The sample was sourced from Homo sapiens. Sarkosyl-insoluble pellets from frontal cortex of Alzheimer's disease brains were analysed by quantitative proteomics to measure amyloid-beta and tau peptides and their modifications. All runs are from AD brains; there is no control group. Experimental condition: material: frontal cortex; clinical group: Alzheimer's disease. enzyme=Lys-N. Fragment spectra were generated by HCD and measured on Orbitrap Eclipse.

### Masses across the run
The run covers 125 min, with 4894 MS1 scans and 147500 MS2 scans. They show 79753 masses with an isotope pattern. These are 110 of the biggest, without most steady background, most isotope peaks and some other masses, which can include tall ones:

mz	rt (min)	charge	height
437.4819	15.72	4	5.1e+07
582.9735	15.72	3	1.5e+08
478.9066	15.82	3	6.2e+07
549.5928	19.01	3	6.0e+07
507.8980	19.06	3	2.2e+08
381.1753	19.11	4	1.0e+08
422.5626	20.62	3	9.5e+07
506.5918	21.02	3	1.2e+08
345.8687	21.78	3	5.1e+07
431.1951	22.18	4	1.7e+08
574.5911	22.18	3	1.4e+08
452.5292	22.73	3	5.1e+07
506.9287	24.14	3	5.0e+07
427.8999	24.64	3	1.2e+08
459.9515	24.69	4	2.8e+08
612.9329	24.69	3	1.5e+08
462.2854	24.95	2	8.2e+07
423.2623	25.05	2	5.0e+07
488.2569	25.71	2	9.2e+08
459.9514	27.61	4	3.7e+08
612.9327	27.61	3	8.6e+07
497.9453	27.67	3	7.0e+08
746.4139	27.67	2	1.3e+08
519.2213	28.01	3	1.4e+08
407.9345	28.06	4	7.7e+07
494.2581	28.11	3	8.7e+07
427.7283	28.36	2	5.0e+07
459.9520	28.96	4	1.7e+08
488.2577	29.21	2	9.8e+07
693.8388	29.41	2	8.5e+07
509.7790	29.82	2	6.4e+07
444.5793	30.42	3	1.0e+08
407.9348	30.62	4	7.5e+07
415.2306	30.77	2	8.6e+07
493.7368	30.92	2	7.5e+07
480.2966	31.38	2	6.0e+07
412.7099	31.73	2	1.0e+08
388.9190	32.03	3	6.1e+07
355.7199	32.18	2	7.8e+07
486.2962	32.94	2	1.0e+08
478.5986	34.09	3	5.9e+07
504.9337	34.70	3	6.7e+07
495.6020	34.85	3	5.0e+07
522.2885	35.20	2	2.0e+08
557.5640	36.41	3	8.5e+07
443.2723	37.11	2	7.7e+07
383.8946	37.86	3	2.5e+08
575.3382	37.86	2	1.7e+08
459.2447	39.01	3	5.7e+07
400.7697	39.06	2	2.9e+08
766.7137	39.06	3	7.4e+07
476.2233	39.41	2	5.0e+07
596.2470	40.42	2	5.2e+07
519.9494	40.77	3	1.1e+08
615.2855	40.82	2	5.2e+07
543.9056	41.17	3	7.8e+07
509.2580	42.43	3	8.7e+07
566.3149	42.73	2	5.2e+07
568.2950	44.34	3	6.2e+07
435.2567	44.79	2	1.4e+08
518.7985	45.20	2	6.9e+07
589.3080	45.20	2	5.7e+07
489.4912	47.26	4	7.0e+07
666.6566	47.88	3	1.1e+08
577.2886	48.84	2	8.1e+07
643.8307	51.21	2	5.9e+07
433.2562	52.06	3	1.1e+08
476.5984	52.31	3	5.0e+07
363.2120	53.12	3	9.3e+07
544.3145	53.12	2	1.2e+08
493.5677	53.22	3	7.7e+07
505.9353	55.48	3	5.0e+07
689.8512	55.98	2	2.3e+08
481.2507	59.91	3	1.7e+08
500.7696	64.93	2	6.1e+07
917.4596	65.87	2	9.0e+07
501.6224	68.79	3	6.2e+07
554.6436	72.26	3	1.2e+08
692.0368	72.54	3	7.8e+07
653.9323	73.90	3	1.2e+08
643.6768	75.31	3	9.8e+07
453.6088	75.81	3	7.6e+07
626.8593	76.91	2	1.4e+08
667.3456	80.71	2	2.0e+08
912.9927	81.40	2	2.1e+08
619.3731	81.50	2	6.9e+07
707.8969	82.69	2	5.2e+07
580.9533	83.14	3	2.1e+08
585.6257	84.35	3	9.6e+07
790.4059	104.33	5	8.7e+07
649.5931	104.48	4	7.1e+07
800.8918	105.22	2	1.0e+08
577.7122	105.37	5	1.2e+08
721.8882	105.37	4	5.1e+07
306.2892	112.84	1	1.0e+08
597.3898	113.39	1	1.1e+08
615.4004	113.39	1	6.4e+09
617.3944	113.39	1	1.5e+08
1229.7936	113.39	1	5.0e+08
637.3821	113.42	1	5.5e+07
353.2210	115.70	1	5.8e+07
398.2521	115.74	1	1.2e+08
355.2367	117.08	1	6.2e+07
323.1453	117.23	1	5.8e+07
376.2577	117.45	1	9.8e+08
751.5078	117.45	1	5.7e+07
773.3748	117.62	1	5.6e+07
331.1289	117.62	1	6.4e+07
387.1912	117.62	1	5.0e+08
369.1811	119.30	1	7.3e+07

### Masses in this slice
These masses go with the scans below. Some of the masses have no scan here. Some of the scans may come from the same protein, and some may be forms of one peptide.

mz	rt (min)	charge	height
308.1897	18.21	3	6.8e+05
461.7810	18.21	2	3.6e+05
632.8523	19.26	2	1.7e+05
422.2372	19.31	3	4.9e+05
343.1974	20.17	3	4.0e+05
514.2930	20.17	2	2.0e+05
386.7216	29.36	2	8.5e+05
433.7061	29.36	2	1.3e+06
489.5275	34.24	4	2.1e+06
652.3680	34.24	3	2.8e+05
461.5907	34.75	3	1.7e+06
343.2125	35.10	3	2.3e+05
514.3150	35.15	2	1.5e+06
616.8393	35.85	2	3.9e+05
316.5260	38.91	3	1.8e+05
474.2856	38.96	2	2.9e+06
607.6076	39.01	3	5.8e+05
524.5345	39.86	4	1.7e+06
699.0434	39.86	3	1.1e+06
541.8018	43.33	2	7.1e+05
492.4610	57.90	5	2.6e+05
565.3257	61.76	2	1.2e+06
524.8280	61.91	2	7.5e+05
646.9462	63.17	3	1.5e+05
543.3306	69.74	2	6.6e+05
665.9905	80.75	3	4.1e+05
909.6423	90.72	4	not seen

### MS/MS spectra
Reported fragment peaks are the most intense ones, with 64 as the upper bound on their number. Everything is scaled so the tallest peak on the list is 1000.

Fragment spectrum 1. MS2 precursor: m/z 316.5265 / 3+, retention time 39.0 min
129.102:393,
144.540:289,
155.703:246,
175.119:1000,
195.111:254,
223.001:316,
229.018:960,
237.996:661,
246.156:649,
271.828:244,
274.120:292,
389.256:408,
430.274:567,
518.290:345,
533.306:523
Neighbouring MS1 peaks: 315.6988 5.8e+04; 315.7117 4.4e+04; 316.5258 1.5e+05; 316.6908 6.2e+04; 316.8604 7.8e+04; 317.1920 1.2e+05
Candidates:
* KFIEIAAR (prob. 0.99)
Source protein: Heterogeneous nuclear ribonucleoprotein U (HNRNPU, Q00839)
Matched peaks: 175.119 [y1] | 246.156 [y2] | 430.274 [y4] | 389.256 [b3] | 518.290 [b4]

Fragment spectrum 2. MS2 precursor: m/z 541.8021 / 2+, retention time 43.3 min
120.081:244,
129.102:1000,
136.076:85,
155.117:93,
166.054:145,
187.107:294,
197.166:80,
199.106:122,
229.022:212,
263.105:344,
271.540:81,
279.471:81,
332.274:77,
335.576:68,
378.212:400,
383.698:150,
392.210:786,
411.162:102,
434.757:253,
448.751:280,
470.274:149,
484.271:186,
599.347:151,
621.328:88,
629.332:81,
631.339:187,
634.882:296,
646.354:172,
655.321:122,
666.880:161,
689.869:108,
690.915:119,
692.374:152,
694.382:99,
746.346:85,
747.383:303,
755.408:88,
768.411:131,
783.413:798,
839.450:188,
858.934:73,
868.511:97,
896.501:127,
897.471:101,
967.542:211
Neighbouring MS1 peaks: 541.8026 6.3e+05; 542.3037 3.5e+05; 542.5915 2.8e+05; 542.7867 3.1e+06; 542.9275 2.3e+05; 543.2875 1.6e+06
Candidates:
* KFLQEHLAP (prob. 0.80)
Source protein: Isovaleryl-CoA dehydrogenase, mitochondrial (IVD, P26440), if the peptide is right
Matched peaks: 783.413 [b6] | 392.210 [b6^2+] | 187.107 [y2] | 448.751 [b7^2+] | 120.081 [Imm-F] | 967.542 [b8] | 484.271 [b8^2+] | 646.354 [b5] | 383.698 [b6-NH3^2+] | 896.501 [b7] | 629.332 [b5-NH3]

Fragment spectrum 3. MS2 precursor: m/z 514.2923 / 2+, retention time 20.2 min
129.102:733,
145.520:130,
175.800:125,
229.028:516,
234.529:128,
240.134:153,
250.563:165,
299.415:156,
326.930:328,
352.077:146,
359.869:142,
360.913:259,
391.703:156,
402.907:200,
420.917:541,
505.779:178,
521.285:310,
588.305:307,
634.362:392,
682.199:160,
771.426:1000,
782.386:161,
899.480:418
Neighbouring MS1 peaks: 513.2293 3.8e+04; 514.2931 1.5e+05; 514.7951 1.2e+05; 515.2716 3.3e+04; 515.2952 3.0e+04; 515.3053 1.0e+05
Candidates:
* KQHLARQF (prob. 0.98)
Source protein: Noelin (OLFM1, Q99784)
Matched peaks: 771.426 [y6] | 899.480 [y7] | 634.362 [y5] | 521.285 [y4] | 505.779 [p-NH3^2+] | 240.134 [b2-NH3]

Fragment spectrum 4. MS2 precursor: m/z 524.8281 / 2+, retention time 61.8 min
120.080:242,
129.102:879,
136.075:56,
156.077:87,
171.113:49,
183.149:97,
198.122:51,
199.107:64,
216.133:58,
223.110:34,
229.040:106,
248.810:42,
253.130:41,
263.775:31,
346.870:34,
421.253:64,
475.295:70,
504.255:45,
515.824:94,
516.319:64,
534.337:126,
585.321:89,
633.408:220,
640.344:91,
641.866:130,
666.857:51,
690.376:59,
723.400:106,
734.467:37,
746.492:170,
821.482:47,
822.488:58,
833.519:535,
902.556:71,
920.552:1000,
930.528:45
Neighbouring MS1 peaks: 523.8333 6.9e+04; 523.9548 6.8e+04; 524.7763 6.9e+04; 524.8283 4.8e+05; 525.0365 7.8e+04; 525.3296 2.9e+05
Candidates:
* KSSLVLRFV (prob. 0.99)
Source protein: Ras-related protein Rab-5B (RAB5B, P61020) (or a close relative)
Matched peaks: 920.552 [y8] | 833.519 [y7] | 120.080 [Imm-F] | 633.408 [y5] | 746.492 [y6] | 534.337 [y4] | 515.824 [p-H2O^2+] | 199.107 [b2-NH3] | 421.253 [y3] | 216.133 [b2] | 198.122 [b2-H2O]

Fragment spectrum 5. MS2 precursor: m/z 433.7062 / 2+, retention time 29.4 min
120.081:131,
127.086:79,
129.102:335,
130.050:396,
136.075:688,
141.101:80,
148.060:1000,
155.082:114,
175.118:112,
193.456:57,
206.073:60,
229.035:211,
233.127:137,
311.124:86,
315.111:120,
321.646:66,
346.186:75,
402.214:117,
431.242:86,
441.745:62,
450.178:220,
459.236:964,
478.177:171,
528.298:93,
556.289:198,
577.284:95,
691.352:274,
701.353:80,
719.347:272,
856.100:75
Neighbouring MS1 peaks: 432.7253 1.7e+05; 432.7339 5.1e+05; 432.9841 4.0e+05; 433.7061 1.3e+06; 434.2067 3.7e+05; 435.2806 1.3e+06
Candidates:
* KLC[+57.0215]GPYE (prob. 0.98)
Source protein: Heat shock protein 105 kDa (HSPH1, Q92598)
Matched peaks: 148.060 [y1] | 459.236 [b4] | 136.075 [Imm-Y] | 130.050 [y1-H2O] | 691.352 [a6] | 719.347 [b6] | 556.289 [b5] | 315.111 [internal-C[+57.0215]GP] | 402.214 [b3] | 155.082 [internal-GP] | 528.298 [a5] | 311.124 [y2] | 431.242 [a4] | 127.086 [internal-GP-CO]

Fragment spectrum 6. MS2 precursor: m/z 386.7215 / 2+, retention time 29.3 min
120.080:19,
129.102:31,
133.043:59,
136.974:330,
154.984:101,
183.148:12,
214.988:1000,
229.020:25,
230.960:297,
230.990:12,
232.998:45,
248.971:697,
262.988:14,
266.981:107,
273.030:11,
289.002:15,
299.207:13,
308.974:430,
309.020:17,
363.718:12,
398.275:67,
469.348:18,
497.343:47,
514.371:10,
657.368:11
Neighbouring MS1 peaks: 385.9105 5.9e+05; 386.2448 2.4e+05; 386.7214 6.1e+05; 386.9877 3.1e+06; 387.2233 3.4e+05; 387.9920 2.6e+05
Candidates:
* KAVVVC[+57.0215]P (prob. 0.90)
Source protein: Heterogeneous nuclear ribonucleoprotein U (HNRNPU, Q00839)
Matched peaks: 398.275 [b4] | 133.043 [Imm-C(cam)] | 497.343 [b5] | 469.348 [a5] | 299.207 [b3] | 657.368 [b6]

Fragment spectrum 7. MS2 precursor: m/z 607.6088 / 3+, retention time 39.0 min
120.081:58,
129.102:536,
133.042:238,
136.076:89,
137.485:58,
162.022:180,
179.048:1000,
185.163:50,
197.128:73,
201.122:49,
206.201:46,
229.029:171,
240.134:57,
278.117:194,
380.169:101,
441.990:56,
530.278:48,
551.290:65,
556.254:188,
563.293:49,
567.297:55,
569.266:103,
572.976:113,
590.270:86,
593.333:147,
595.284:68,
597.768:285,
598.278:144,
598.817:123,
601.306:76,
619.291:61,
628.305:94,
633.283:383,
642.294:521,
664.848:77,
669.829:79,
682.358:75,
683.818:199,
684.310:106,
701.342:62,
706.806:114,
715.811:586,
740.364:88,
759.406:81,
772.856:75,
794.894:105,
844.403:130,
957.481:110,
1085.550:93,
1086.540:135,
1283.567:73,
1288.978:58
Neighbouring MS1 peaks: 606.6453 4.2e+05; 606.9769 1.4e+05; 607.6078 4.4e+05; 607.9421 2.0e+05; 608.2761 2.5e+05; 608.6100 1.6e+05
Candidates:
* KSSEHINEGETAM[+15.9949]LVC[+57.0215] (prob. 0.90)
Source protein: Basigin (BSG, P35613)
Matched peaks: 179.048 [y1] | 715.811 [b13^2+] | 642.294 [b12^2+] | 633.283 [b12-H2O^2+] | 597.768 [b11-H2O^2+] | 133.042 [Imm-C(cam)] | 278.117 [y2] | 556.254 [b10^2+] | 706.806 [b13-H2O^2+] | 569.266 [b5] | 682.358 [b6] | 1283.567 [b12]

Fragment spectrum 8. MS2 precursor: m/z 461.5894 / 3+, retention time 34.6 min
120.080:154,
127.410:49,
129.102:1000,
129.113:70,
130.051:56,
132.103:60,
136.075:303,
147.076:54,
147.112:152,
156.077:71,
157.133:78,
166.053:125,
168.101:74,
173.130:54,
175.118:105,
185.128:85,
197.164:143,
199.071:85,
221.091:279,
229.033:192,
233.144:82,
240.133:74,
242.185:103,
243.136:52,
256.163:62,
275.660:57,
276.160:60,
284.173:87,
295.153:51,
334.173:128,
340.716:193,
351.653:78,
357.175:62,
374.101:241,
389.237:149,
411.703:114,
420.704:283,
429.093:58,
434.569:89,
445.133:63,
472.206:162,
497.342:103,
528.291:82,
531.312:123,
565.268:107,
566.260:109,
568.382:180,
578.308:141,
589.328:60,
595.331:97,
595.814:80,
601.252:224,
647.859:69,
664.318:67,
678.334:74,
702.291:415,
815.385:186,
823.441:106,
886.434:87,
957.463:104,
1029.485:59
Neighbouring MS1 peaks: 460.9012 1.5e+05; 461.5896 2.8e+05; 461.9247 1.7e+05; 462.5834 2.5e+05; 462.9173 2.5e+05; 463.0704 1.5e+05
Candidates:
* KILAAALTEC[+57.0215]HR (prob. 0.99)
Source protein: Ran GTPase-activating protein 1 (RANGAP1, P46060)
Matched peaks: 702.291 [y5] | 601.252 [y4] | 815.385 [y6] | 568.382 [b6] | 472.206 [y3] | 175.118 [y1] | 957.463 [y8] | 497.342 [b5] | 242.185 [b2] | 886.434 [y7] | 595.814 [b11-H2O^2+] | 351.653 [y5^2+] | 129.113 [Imm-R] | 295.153 [y2-NH3]

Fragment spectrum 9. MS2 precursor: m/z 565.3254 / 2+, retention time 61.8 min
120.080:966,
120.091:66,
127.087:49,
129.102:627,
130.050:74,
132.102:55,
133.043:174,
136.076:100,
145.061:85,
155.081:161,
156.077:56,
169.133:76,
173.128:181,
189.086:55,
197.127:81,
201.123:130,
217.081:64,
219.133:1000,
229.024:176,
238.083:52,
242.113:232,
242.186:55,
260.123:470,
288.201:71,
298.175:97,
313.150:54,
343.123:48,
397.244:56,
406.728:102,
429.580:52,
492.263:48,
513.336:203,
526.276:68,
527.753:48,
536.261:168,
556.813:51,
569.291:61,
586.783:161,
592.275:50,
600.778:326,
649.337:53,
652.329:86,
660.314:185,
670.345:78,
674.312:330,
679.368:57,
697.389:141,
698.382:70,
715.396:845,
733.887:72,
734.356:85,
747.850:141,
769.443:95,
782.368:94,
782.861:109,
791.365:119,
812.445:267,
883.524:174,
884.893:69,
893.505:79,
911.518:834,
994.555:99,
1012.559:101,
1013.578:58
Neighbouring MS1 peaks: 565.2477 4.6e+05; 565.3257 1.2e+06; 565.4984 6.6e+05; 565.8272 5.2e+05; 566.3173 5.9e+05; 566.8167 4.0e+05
Candidates:
* KLTGISDPVTV (prob. 0.99)
Source protein: Noelin (OLFM1, Q99784)
Matched peaks: 219.133 [y2] | 715.396 [b7] | 911.518 [b9] | 812.445 [b8] | 513.336 [b5] | 883.524 [a9] | 697.389 [b7-H2O] | 201.123 [y2-H2O] | 406.728 [b8^2+] | 1012.559 [b10] | 994.555 [b10-H2O] | 298.175 [internal-PVT] | 893.505 [b9-H2O] | 397.244 [y4-H2O] | 242.186 [b2] | 556.813 [p-NH3^2+]

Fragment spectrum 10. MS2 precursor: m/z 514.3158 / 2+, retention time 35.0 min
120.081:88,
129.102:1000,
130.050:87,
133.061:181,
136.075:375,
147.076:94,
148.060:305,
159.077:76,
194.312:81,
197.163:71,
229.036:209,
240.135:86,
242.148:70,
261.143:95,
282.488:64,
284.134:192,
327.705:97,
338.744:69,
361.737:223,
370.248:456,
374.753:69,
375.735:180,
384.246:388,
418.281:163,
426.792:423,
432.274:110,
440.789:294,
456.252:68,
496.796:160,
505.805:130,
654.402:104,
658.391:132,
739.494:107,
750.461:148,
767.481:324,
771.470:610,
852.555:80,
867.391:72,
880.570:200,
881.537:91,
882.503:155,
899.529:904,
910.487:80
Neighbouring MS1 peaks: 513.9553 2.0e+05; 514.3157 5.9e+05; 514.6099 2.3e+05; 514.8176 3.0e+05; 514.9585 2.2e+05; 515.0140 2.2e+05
Candidates:
* KQLRQLLE (prob. 0.99)
Source protein: Noelin (OLFM1, Q99784)
Matched peaks: 899.529 [y7] | 771.470 [y6] | 370.248 [b3] | 384.246 [b6^2+] | 767.481 [b6] | 148.060 [y1] | 440.789 [b7^2+] | 880.570 [b7] | 375.735 [b6-NH3^2+] | 882.503 [y7-NH3] | 750.461 [b6-NH3] | 658.391 [y5] | 505.805 [p-NH3^2+] | 432.274 [b7-NH3^2+] | 739.494 [a6] | 654.402 [b5] | 327.705 [b5^2+] | 261.143 [y2] | 130.050 [y1-H2O] | 240.135 [b2-NH3] | 242.148 [internal-QL]

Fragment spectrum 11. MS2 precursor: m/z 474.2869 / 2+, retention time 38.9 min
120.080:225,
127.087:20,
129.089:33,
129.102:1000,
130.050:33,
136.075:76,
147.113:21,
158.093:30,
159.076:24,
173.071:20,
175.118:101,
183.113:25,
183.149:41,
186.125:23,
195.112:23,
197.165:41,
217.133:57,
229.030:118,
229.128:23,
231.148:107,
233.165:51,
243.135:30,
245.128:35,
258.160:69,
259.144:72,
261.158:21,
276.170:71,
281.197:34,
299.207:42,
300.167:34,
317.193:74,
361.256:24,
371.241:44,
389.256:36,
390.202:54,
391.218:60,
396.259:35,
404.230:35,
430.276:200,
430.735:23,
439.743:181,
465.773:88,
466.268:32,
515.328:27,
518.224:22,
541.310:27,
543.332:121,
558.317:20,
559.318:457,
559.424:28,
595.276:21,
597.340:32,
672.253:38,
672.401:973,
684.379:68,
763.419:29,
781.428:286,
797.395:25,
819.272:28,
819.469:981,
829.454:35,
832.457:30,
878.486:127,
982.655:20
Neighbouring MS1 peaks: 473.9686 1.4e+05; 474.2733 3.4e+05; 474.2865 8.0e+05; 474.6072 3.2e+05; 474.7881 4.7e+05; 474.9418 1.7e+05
The same neutral mass as scan 1, in a different charge state and at about the same time. The peaks in common include scan 1's b3, y1 and y4.
Candidates:
* KFIEIAAR (prob. 0.99)
Source protein: Heterogeneous nuclear ribonucleoprotein U (HNRNPU, Q00839)
Matched peaks: 819.469 [y7] | 672.401 [y6] | 559.318 [y5] | 120.080 [Imm-F] | 430.276 [y4] | 175.118 [y1] | 465.773 [p-NH3^2+] | 317.193 [y3] | 259.144 [b2-NH3] | 276.170 [b2] | 258.160 [b2-H2O] | 390.202 [internal-FIE] | 233.165 [internal-FI-CO] | 371.241 [b3-H2O] | 389.256 [b3] | 300.167 [y3-NH3] | 243.135 [internal-IE] | 158.093 [y1-NH3] | 541.310 [y5-H2O] | 361.256 [a3] | 229.128 [y2-NH3] | 261.158 [internal-FI]
Probably mixed in: KAVPFPPSHRLTA/3 at m/z 474.27, with 299.207 [b3] | 396.259 [b4] | 684.379 [y6] | 781.428 [y7] | 878.486 [y8]

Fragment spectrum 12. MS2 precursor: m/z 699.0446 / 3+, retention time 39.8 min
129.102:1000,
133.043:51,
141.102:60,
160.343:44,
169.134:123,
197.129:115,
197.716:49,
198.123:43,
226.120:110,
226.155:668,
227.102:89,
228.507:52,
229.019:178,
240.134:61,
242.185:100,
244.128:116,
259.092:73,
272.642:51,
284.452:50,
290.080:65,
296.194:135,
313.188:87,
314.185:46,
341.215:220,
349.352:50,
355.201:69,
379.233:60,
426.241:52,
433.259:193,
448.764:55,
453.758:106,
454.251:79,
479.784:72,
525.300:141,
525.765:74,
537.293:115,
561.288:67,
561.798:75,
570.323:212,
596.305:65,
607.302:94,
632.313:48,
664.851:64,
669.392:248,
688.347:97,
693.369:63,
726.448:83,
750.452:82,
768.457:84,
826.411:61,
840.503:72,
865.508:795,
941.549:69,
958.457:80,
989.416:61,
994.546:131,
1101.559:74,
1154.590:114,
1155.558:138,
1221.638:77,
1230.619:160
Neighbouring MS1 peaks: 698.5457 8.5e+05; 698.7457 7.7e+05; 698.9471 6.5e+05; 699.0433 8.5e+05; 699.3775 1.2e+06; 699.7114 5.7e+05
Candidates:
* KIKELNNTC[+57.0215]EPVVTQPKP (prob. 0.99)
Source protein: Heat shock protein 105 kDa (HSPH1, Q92598)
Matched peaks: 865.508 [y8] | 226.155 [y2-H2O] | 669.392 [y6] | 341.215 [y3] | 570.323 [y5] | 433.259 [y8^2+] | 1230.619 [b10] | 525.300 [internal-PVVTQ] | 296.194 [internal-PVV] | 994.546 [y9] | 1154.590 [y10] | 242.185 [b2] | 607.302 [b10-NH3^2+] | 768.457 [y7] | 726.448 [b6] | 750.452 [y7-H2O] | 1101.559 [b9] | 840.503 [b7] | 941.549 [b8] | 693.369 [p-NH3^3+] | 133.043 [Imm-C(cam)]

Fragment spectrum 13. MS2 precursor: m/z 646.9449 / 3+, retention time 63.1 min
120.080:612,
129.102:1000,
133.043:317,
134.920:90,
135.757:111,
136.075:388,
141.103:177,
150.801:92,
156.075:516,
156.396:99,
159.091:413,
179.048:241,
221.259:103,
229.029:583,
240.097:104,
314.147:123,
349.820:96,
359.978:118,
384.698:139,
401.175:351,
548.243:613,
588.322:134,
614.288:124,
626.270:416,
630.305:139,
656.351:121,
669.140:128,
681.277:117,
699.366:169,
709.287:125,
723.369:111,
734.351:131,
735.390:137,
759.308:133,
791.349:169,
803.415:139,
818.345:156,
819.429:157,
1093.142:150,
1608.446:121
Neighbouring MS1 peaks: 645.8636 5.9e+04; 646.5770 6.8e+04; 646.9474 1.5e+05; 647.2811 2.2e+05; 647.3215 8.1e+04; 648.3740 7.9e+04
Candidates:
* KVDIDQC[+57.0215]SSDGWFSGTH (prob. 0.90)
Source protein: Metabotropic glycine receptor (GPR158, Q5T848)
Matched peaks: 548.243 [y5] | 120.080 [Imm-F] | 156.075 [y1] | 159.091 [Imm-W] | 401.175 [y4] | 133.043 [Imm-C(cam)] | 699.366 [b6] | 791.349 [y7] | 314.147 [y3]

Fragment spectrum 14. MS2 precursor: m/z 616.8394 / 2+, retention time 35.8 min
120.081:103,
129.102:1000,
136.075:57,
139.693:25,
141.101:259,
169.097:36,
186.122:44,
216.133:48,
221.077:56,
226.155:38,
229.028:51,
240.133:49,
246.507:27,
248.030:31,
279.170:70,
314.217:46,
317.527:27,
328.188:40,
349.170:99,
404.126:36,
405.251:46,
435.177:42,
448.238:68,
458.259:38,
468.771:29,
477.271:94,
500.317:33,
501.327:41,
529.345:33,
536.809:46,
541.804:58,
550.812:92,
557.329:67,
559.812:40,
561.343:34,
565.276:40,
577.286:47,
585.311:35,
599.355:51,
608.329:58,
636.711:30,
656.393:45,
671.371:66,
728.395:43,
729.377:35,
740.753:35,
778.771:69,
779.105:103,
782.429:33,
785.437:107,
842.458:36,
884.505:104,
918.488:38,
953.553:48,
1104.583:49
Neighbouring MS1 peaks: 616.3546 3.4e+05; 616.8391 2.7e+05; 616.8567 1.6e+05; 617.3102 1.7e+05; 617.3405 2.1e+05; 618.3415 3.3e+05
Candidates:
* KSELVVEVKSD (prob. 0.99)
Source protein: Cell surface glycoprotein MUC18 (MCAM, P43121)
Matched peaks: 785.437 [b7] | 884.505 [b8] | 349.170 [y3] | 279.170 [b5^2+] | 448.238 [y4] | 557.329 [b5] | 541.804 [b10-NH3^2+] | 608.329 [p-NH3^2+] | 221.077 [y2] | 1104.583 [y10] | 216.133 [b2] | 577.286 [y5] | 656.393 [b6] | 328.188 [internal-VVE] | 458.259 [b4]

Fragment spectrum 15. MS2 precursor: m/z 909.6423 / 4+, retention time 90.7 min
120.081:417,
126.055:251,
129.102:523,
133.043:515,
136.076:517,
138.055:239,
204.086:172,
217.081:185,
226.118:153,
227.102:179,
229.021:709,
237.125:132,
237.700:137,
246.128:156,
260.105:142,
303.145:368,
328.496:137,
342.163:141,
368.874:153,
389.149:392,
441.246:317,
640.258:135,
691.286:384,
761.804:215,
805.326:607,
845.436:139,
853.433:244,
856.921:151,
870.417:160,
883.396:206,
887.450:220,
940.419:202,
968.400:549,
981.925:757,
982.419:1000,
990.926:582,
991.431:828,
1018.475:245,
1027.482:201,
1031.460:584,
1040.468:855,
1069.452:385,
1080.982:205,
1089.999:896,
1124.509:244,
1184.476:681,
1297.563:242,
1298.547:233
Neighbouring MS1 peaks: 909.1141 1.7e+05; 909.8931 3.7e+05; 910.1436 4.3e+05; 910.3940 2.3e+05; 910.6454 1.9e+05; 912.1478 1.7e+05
Candidates:
* KSPQPPVEEEDEHFDDTVVC[+57.0215]LDTYNC[+57.0215]DLHF (prob. 0.90)
Source protein: Heterogeneous nuclear ribonucleoprotein U (HNRNPU, Q00839)
Matched peaks: 982.419 [b25^3+] | 1089.999 [b19^2+] | 1040.468 [b18^2+] | 991.431 [b17^2+ 13C] | 981.925 [b17-H2O^2+] | 1184.476 [y9] | 805.326 [y6] | 1031.460 [b18-H2O^2+] | 990.926 [b17^2+] | 968.400 [y7] | 136.076 [Imm-Y] | 133.043 [Imm-C(cam)] | 120.081 [Imm-F] | 389.149 [internal-C[+57.0215]LD] | 1069.452 [y8] | 691.286 [y5] | 303.145 [y2] | 441.246 [b4] | 1297.563 [y10] | 1080.982 [b19-H2O^2+] | 940.419 [b16^2+] | 217.081 [internal-DT] | 226.118 [internal-PQ] | 260.105 [internal-VC[+57.0215]] | 845.436 [b8-H2O]

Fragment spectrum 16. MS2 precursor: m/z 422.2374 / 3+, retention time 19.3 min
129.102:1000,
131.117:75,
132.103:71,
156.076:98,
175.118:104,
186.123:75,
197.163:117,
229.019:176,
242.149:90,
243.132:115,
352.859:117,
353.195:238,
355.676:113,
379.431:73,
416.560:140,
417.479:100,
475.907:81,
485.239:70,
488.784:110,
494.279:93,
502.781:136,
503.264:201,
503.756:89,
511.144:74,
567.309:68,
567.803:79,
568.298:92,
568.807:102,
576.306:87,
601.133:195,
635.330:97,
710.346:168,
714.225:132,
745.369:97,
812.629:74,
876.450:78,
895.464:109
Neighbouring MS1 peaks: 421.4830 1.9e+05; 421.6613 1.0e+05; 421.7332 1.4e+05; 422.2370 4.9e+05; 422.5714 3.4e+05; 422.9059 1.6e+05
Candidates:
* KLQGKPQSHEL (prob. 0.99)
Source protein: NudC domain-containing protein 3 (NUDCD3, Q8IVD9)
Matched peaks: 503.264 [y9-H2O^2+] | 710.346 [y6] | 416.560 [p-NH3^3+] | 502.781 [b9^2+] | 243.132 [y2-H2O] | 355.676 [y6^2+] | 895.464 [y8] | 568.807 [y10^2+] | 494.279 [b9-NH3^2+] | 503.756 [y9-NH3^2+] | 132.103 [y1] | 485.239 [y4] | 567.309 [b10^2+]

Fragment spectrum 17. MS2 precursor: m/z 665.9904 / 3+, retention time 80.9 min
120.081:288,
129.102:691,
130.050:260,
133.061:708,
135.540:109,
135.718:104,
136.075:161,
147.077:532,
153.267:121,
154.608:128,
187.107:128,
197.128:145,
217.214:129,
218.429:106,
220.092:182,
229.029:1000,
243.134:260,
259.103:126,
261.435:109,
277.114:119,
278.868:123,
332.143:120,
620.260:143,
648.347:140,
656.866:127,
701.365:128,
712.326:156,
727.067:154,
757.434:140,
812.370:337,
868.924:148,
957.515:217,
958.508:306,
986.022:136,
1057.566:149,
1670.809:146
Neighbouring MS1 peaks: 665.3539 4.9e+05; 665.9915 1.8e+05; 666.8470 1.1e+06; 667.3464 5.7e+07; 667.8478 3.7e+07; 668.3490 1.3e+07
Candidates:
* KMNRSQFEELC[+57.0215]AELLQ (prob. 0.90)
Source protein: Heat shock protein 105 kDa (HSPH1, Q92598)
Matched peaks: 147.077 [y1] | 812.370 [b13^2+] | 120.081 [Imm-F] | 243.134 [y2-NH3] | 130.050 [y1-NH3] | 712.326 [b11^2+] | 868.924 [b14^2+]

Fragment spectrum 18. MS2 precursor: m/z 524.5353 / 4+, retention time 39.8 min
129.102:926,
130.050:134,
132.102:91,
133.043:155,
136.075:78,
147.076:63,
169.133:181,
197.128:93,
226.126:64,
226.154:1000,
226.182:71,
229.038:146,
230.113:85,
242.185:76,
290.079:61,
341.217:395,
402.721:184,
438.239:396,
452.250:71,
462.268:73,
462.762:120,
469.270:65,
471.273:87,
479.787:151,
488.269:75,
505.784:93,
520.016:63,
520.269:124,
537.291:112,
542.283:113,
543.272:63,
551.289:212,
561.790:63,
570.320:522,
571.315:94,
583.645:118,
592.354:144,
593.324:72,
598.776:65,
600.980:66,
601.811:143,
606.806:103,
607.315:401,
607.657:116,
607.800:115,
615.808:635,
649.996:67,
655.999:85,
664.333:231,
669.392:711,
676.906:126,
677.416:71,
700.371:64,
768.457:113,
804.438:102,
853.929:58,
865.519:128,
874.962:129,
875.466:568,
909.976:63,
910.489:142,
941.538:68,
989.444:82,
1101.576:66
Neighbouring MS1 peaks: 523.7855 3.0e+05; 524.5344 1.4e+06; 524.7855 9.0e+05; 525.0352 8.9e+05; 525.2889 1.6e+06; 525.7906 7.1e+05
Same neutral mass as scan 12, at another charge and at about the same time. Shared peaks include scan 12's b2, b8, b9, y3, y5, y6, y7 and y8.
Candidates:
* KIKELNNTC[+57.0215]EPVVTQPKP (prob. 0.99)
Source protein: Heat shock protein 105 kDa (HSPH1, Q92598)
Matched peaks: 226.154 [y2-H2O] | 669.392 [y6] | 615.808 [b10^2+] | 570.320 [y5] | 341.217 [y3] | 664.333 [b11^2+] | 551.289 [b9^2+] | 133.043 [Imm-C(cam)] | 865.519 [y8] | 520.269 [p-NH3^4+] | 462.762 [b8-NH3^2+] | 542.283 [b9-H2O^2+] | 768.457 [y7] | 606.806 [b10-H2O^2+] | 471.273 [b8^2+] | 242.185 [b2] | 462.268 [b8-H2O^2+] | 452.250 [y4-NH3] | 941.538 [b8] | 1101.576 [b9] | 469.270 [y4]

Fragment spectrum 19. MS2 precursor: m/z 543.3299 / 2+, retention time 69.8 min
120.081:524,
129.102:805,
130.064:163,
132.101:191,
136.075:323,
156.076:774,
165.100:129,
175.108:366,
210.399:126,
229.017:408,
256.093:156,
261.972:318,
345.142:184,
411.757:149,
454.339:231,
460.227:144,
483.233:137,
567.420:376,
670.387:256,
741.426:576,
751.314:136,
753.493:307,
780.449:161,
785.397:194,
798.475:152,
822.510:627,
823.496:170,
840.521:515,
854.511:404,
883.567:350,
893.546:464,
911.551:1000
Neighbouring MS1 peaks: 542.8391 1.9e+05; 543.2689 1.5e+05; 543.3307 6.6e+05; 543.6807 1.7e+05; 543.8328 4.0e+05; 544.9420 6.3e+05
Candidates:
* KLVLLGESAVG (prob. 0.99)
Source protein: Ras-related protein Rab-5B (RAB5B, P61020) (or a close relative)
Matched peaks: 911.551 [b9] | 822.510 [b8-H2O] | 840.521 [b8] | 893.546 [b9-H2O] | 567.420 [b5] | 175.108 [y2] | 883.567 [a9] | 753.493 [b7] | 454.339 [b4] | 345.142 [internal-GESA] | 823.496 [b8-NH3] | 411.757 [b8-H2O^2+]

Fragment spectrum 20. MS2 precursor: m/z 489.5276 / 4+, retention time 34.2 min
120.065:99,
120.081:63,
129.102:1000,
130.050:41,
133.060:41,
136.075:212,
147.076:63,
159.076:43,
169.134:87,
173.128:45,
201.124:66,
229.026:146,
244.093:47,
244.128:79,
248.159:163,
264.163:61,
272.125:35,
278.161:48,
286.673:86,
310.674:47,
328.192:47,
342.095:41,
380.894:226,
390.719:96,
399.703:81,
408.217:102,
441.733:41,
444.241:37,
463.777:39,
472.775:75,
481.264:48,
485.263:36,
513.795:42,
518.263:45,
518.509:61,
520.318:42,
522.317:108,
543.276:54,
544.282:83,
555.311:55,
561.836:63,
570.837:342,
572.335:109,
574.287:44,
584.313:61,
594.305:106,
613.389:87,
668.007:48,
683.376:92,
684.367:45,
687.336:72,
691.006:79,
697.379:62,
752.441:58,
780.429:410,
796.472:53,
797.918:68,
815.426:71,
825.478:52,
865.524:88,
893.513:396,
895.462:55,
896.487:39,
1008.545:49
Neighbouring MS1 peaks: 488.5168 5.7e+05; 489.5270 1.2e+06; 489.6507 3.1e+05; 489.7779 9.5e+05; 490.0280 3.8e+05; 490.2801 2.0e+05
Candidates:
* KKSLDQDPVVRAQEIKT (prob. 0.99)
Source protein: Heat shock protein 105 kDa (HSPH1, Q92598)
Matched peaks: 129.102 [b2^2+] | 570.837 [y10^2+] | 380.894 [y10^3+] | 248.159 [y2] | 572.335 [b5] | 522.317 [y9^2+] | 408.217 [b7^2+] | 120.065 [y1] | 683.376 [b6-NH3] | 286.673 [b5^2+] | 399.703 [b7-NH3^2+] | 472.775 [y8^2+] | 815.426 [b7] | 797.918 [b14^2+] | 201.124 [internal-SL] | 561.836 [y10-H2O^2+] | 555.311 [b5-NH3] | 895.462 [b8-NH3] | 278.161 [b5-NH3^2+] | 244.093 [internal-DQ] | 173.128 [internal-SL-CO] | 513.795 [y9-NH3^2+] | 463.777 [y8-H2O^2+] | 444.241 [internal-KSLD] | 485.263 [p-NH3^4+]

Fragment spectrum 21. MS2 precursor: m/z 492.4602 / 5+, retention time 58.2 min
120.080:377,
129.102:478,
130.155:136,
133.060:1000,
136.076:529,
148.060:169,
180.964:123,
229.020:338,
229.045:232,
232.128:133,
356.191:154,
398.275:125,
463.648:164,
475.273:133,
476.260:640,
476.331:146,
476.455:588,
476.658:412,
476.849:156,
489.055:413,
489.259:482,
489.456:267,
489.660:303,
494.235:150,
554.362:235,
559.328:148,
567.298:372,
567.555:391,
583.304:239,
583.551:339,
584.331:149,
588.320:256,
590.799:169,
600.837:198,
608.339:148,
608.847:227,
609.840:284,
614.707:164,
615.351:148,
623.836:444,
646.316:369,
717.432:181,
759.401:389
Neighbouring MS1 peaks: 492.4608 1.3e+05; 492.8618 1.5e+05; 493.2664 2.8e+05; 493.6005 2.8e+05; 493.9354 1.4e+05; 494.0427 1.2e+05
Candidates: unassigned

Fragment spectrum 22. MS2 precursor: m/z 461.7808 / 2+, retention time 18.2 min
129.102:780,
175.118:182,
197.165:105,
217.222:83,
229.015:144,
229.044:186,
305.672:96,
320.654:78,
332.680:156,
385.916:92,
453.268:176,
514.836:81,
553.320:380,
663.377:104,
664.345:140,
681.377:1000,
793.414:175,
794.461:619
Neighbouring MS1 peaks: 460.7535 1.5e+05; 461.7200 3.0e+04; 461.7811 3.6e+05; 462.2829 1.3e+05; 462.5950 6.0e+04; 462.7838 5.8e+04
Candidates:
* KLQGAHLR (prob. 0.90)
* KLQAHGIR (prob. 0.10)
The fragments do not clearly separate these candidates.
Source protein: Sodium-dependent proline transporter (SLC6A7, Q99884)
Matched peaks for the first candidate: 681.377 [y6] | 794.461 [y7] | 553.320 [y5] | 175.118 [y1] | 453.268 [p-NH3^2+] | 332.680 [y6-NH3^2+] | 664.345 [y6-NH3]

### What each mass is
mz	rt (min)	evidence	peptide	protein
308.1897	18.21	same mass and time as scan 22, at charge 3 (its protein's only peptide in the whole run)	KLQGAHLR	SLC6A7 (rests on one peptide)
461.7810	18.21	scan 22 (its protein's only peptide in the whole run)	KLQGAHLR	SLC6A7 (rests on one peptide)
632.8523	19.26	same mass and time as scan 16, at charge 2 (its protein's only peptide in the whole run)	KLQGKPQSHEL	NUDCD3 (rests on one peptide)
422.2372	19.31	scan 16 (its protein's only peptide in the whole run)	KLQGKPQSHEL	NUDCD3 (rests on one peptide)
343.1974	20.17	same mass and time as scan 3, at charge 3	KQHLARQF	OLFM1
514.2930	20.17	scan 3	KQHLARQF	OLFM1
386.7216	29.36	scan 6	KAVVVC[+57.0215]P	HNRNPU
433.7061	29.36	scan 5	KLC[+57.0215]GPYE	HSPH1
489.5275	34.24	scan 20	KKSLDQDPVVRAQEIKT	HSPH1
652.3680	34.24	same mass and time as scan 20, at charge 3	KKSLDQDPVVRAQEIKT	HSPH1
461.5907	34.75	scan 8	KILAAALTEC[+57.0215]HR	RANGAP1
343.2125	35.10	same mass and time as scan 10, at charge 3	KQLRQLLE	OLFM1
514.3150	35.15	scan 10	KQLRQLLE	OLFM1
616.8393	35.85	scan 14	KSELVVEVKSD	MCAM
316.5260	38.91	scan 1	KFIEIAAR	HNRNPU
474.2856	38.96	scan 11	KFIEIAAR	HNRNPU
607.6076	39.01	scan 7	KSSEHINEGETAM[+15.9949]LVC[+57.0215]	BSG
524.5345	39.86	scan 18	KIKELNNTC[+57.0215]EPVVTQPKP	HSPH1
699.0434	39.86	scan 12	KIKELNNTC[+57.0215]EPVVTQPKP	HSPH1
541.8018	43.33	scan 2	KFLQEHLAP (uncertain)	IVD, if the peptide is right
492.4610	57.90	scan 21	unknown	-
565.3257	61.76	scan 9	KLTGISDPVTV	OLFM1
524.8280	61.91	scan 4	KSSLVLRFV	RAB5B (or a close relative)
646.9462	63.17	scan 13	KVDIDQC[+57.0215]SSDGWFSGTH	GPR158
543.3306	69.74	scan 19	KLVLLGESAVG	RAB5B (or a close relative)
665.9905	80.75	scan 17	KMNRSQFEELC[+57.0215]AELLQ	HSPH1
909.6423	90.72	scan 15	KSPQPPVEEEDEHFDDTVVC[+57.0215]LDTYNC[+57.0215]DLHF	HNRNPU

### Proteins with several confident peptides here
- Scans 1, 6, 11 and 15: 3 peptides of Heterogeneous nuclear ribonucleoprotein U (HNRNPU, Q00839). These scans cover residues 270-299, 565-572 and 602-608 of its 825 residues.
- Scans 3, 9 and 10: 3 peptides of Noelin (OLFM1, Q99784). These scans cover residues 92-99, 144-151 and 229-239 of its 485 residues.
- Scans 4 and 19: 2 peptides of Ras-related protein Rab-5B (RAB5B, P61020). These scans cover residues 22-41 of its 215 residues. Each could also come from a close relative.
- Scans 5, 12, 17, 18 and 20: 4 peptides of Heat shock protein 105 kDa (HSPH1, Q92598). These scans cover residues 300-315, 648-654 and 771-805 of its 858 residues.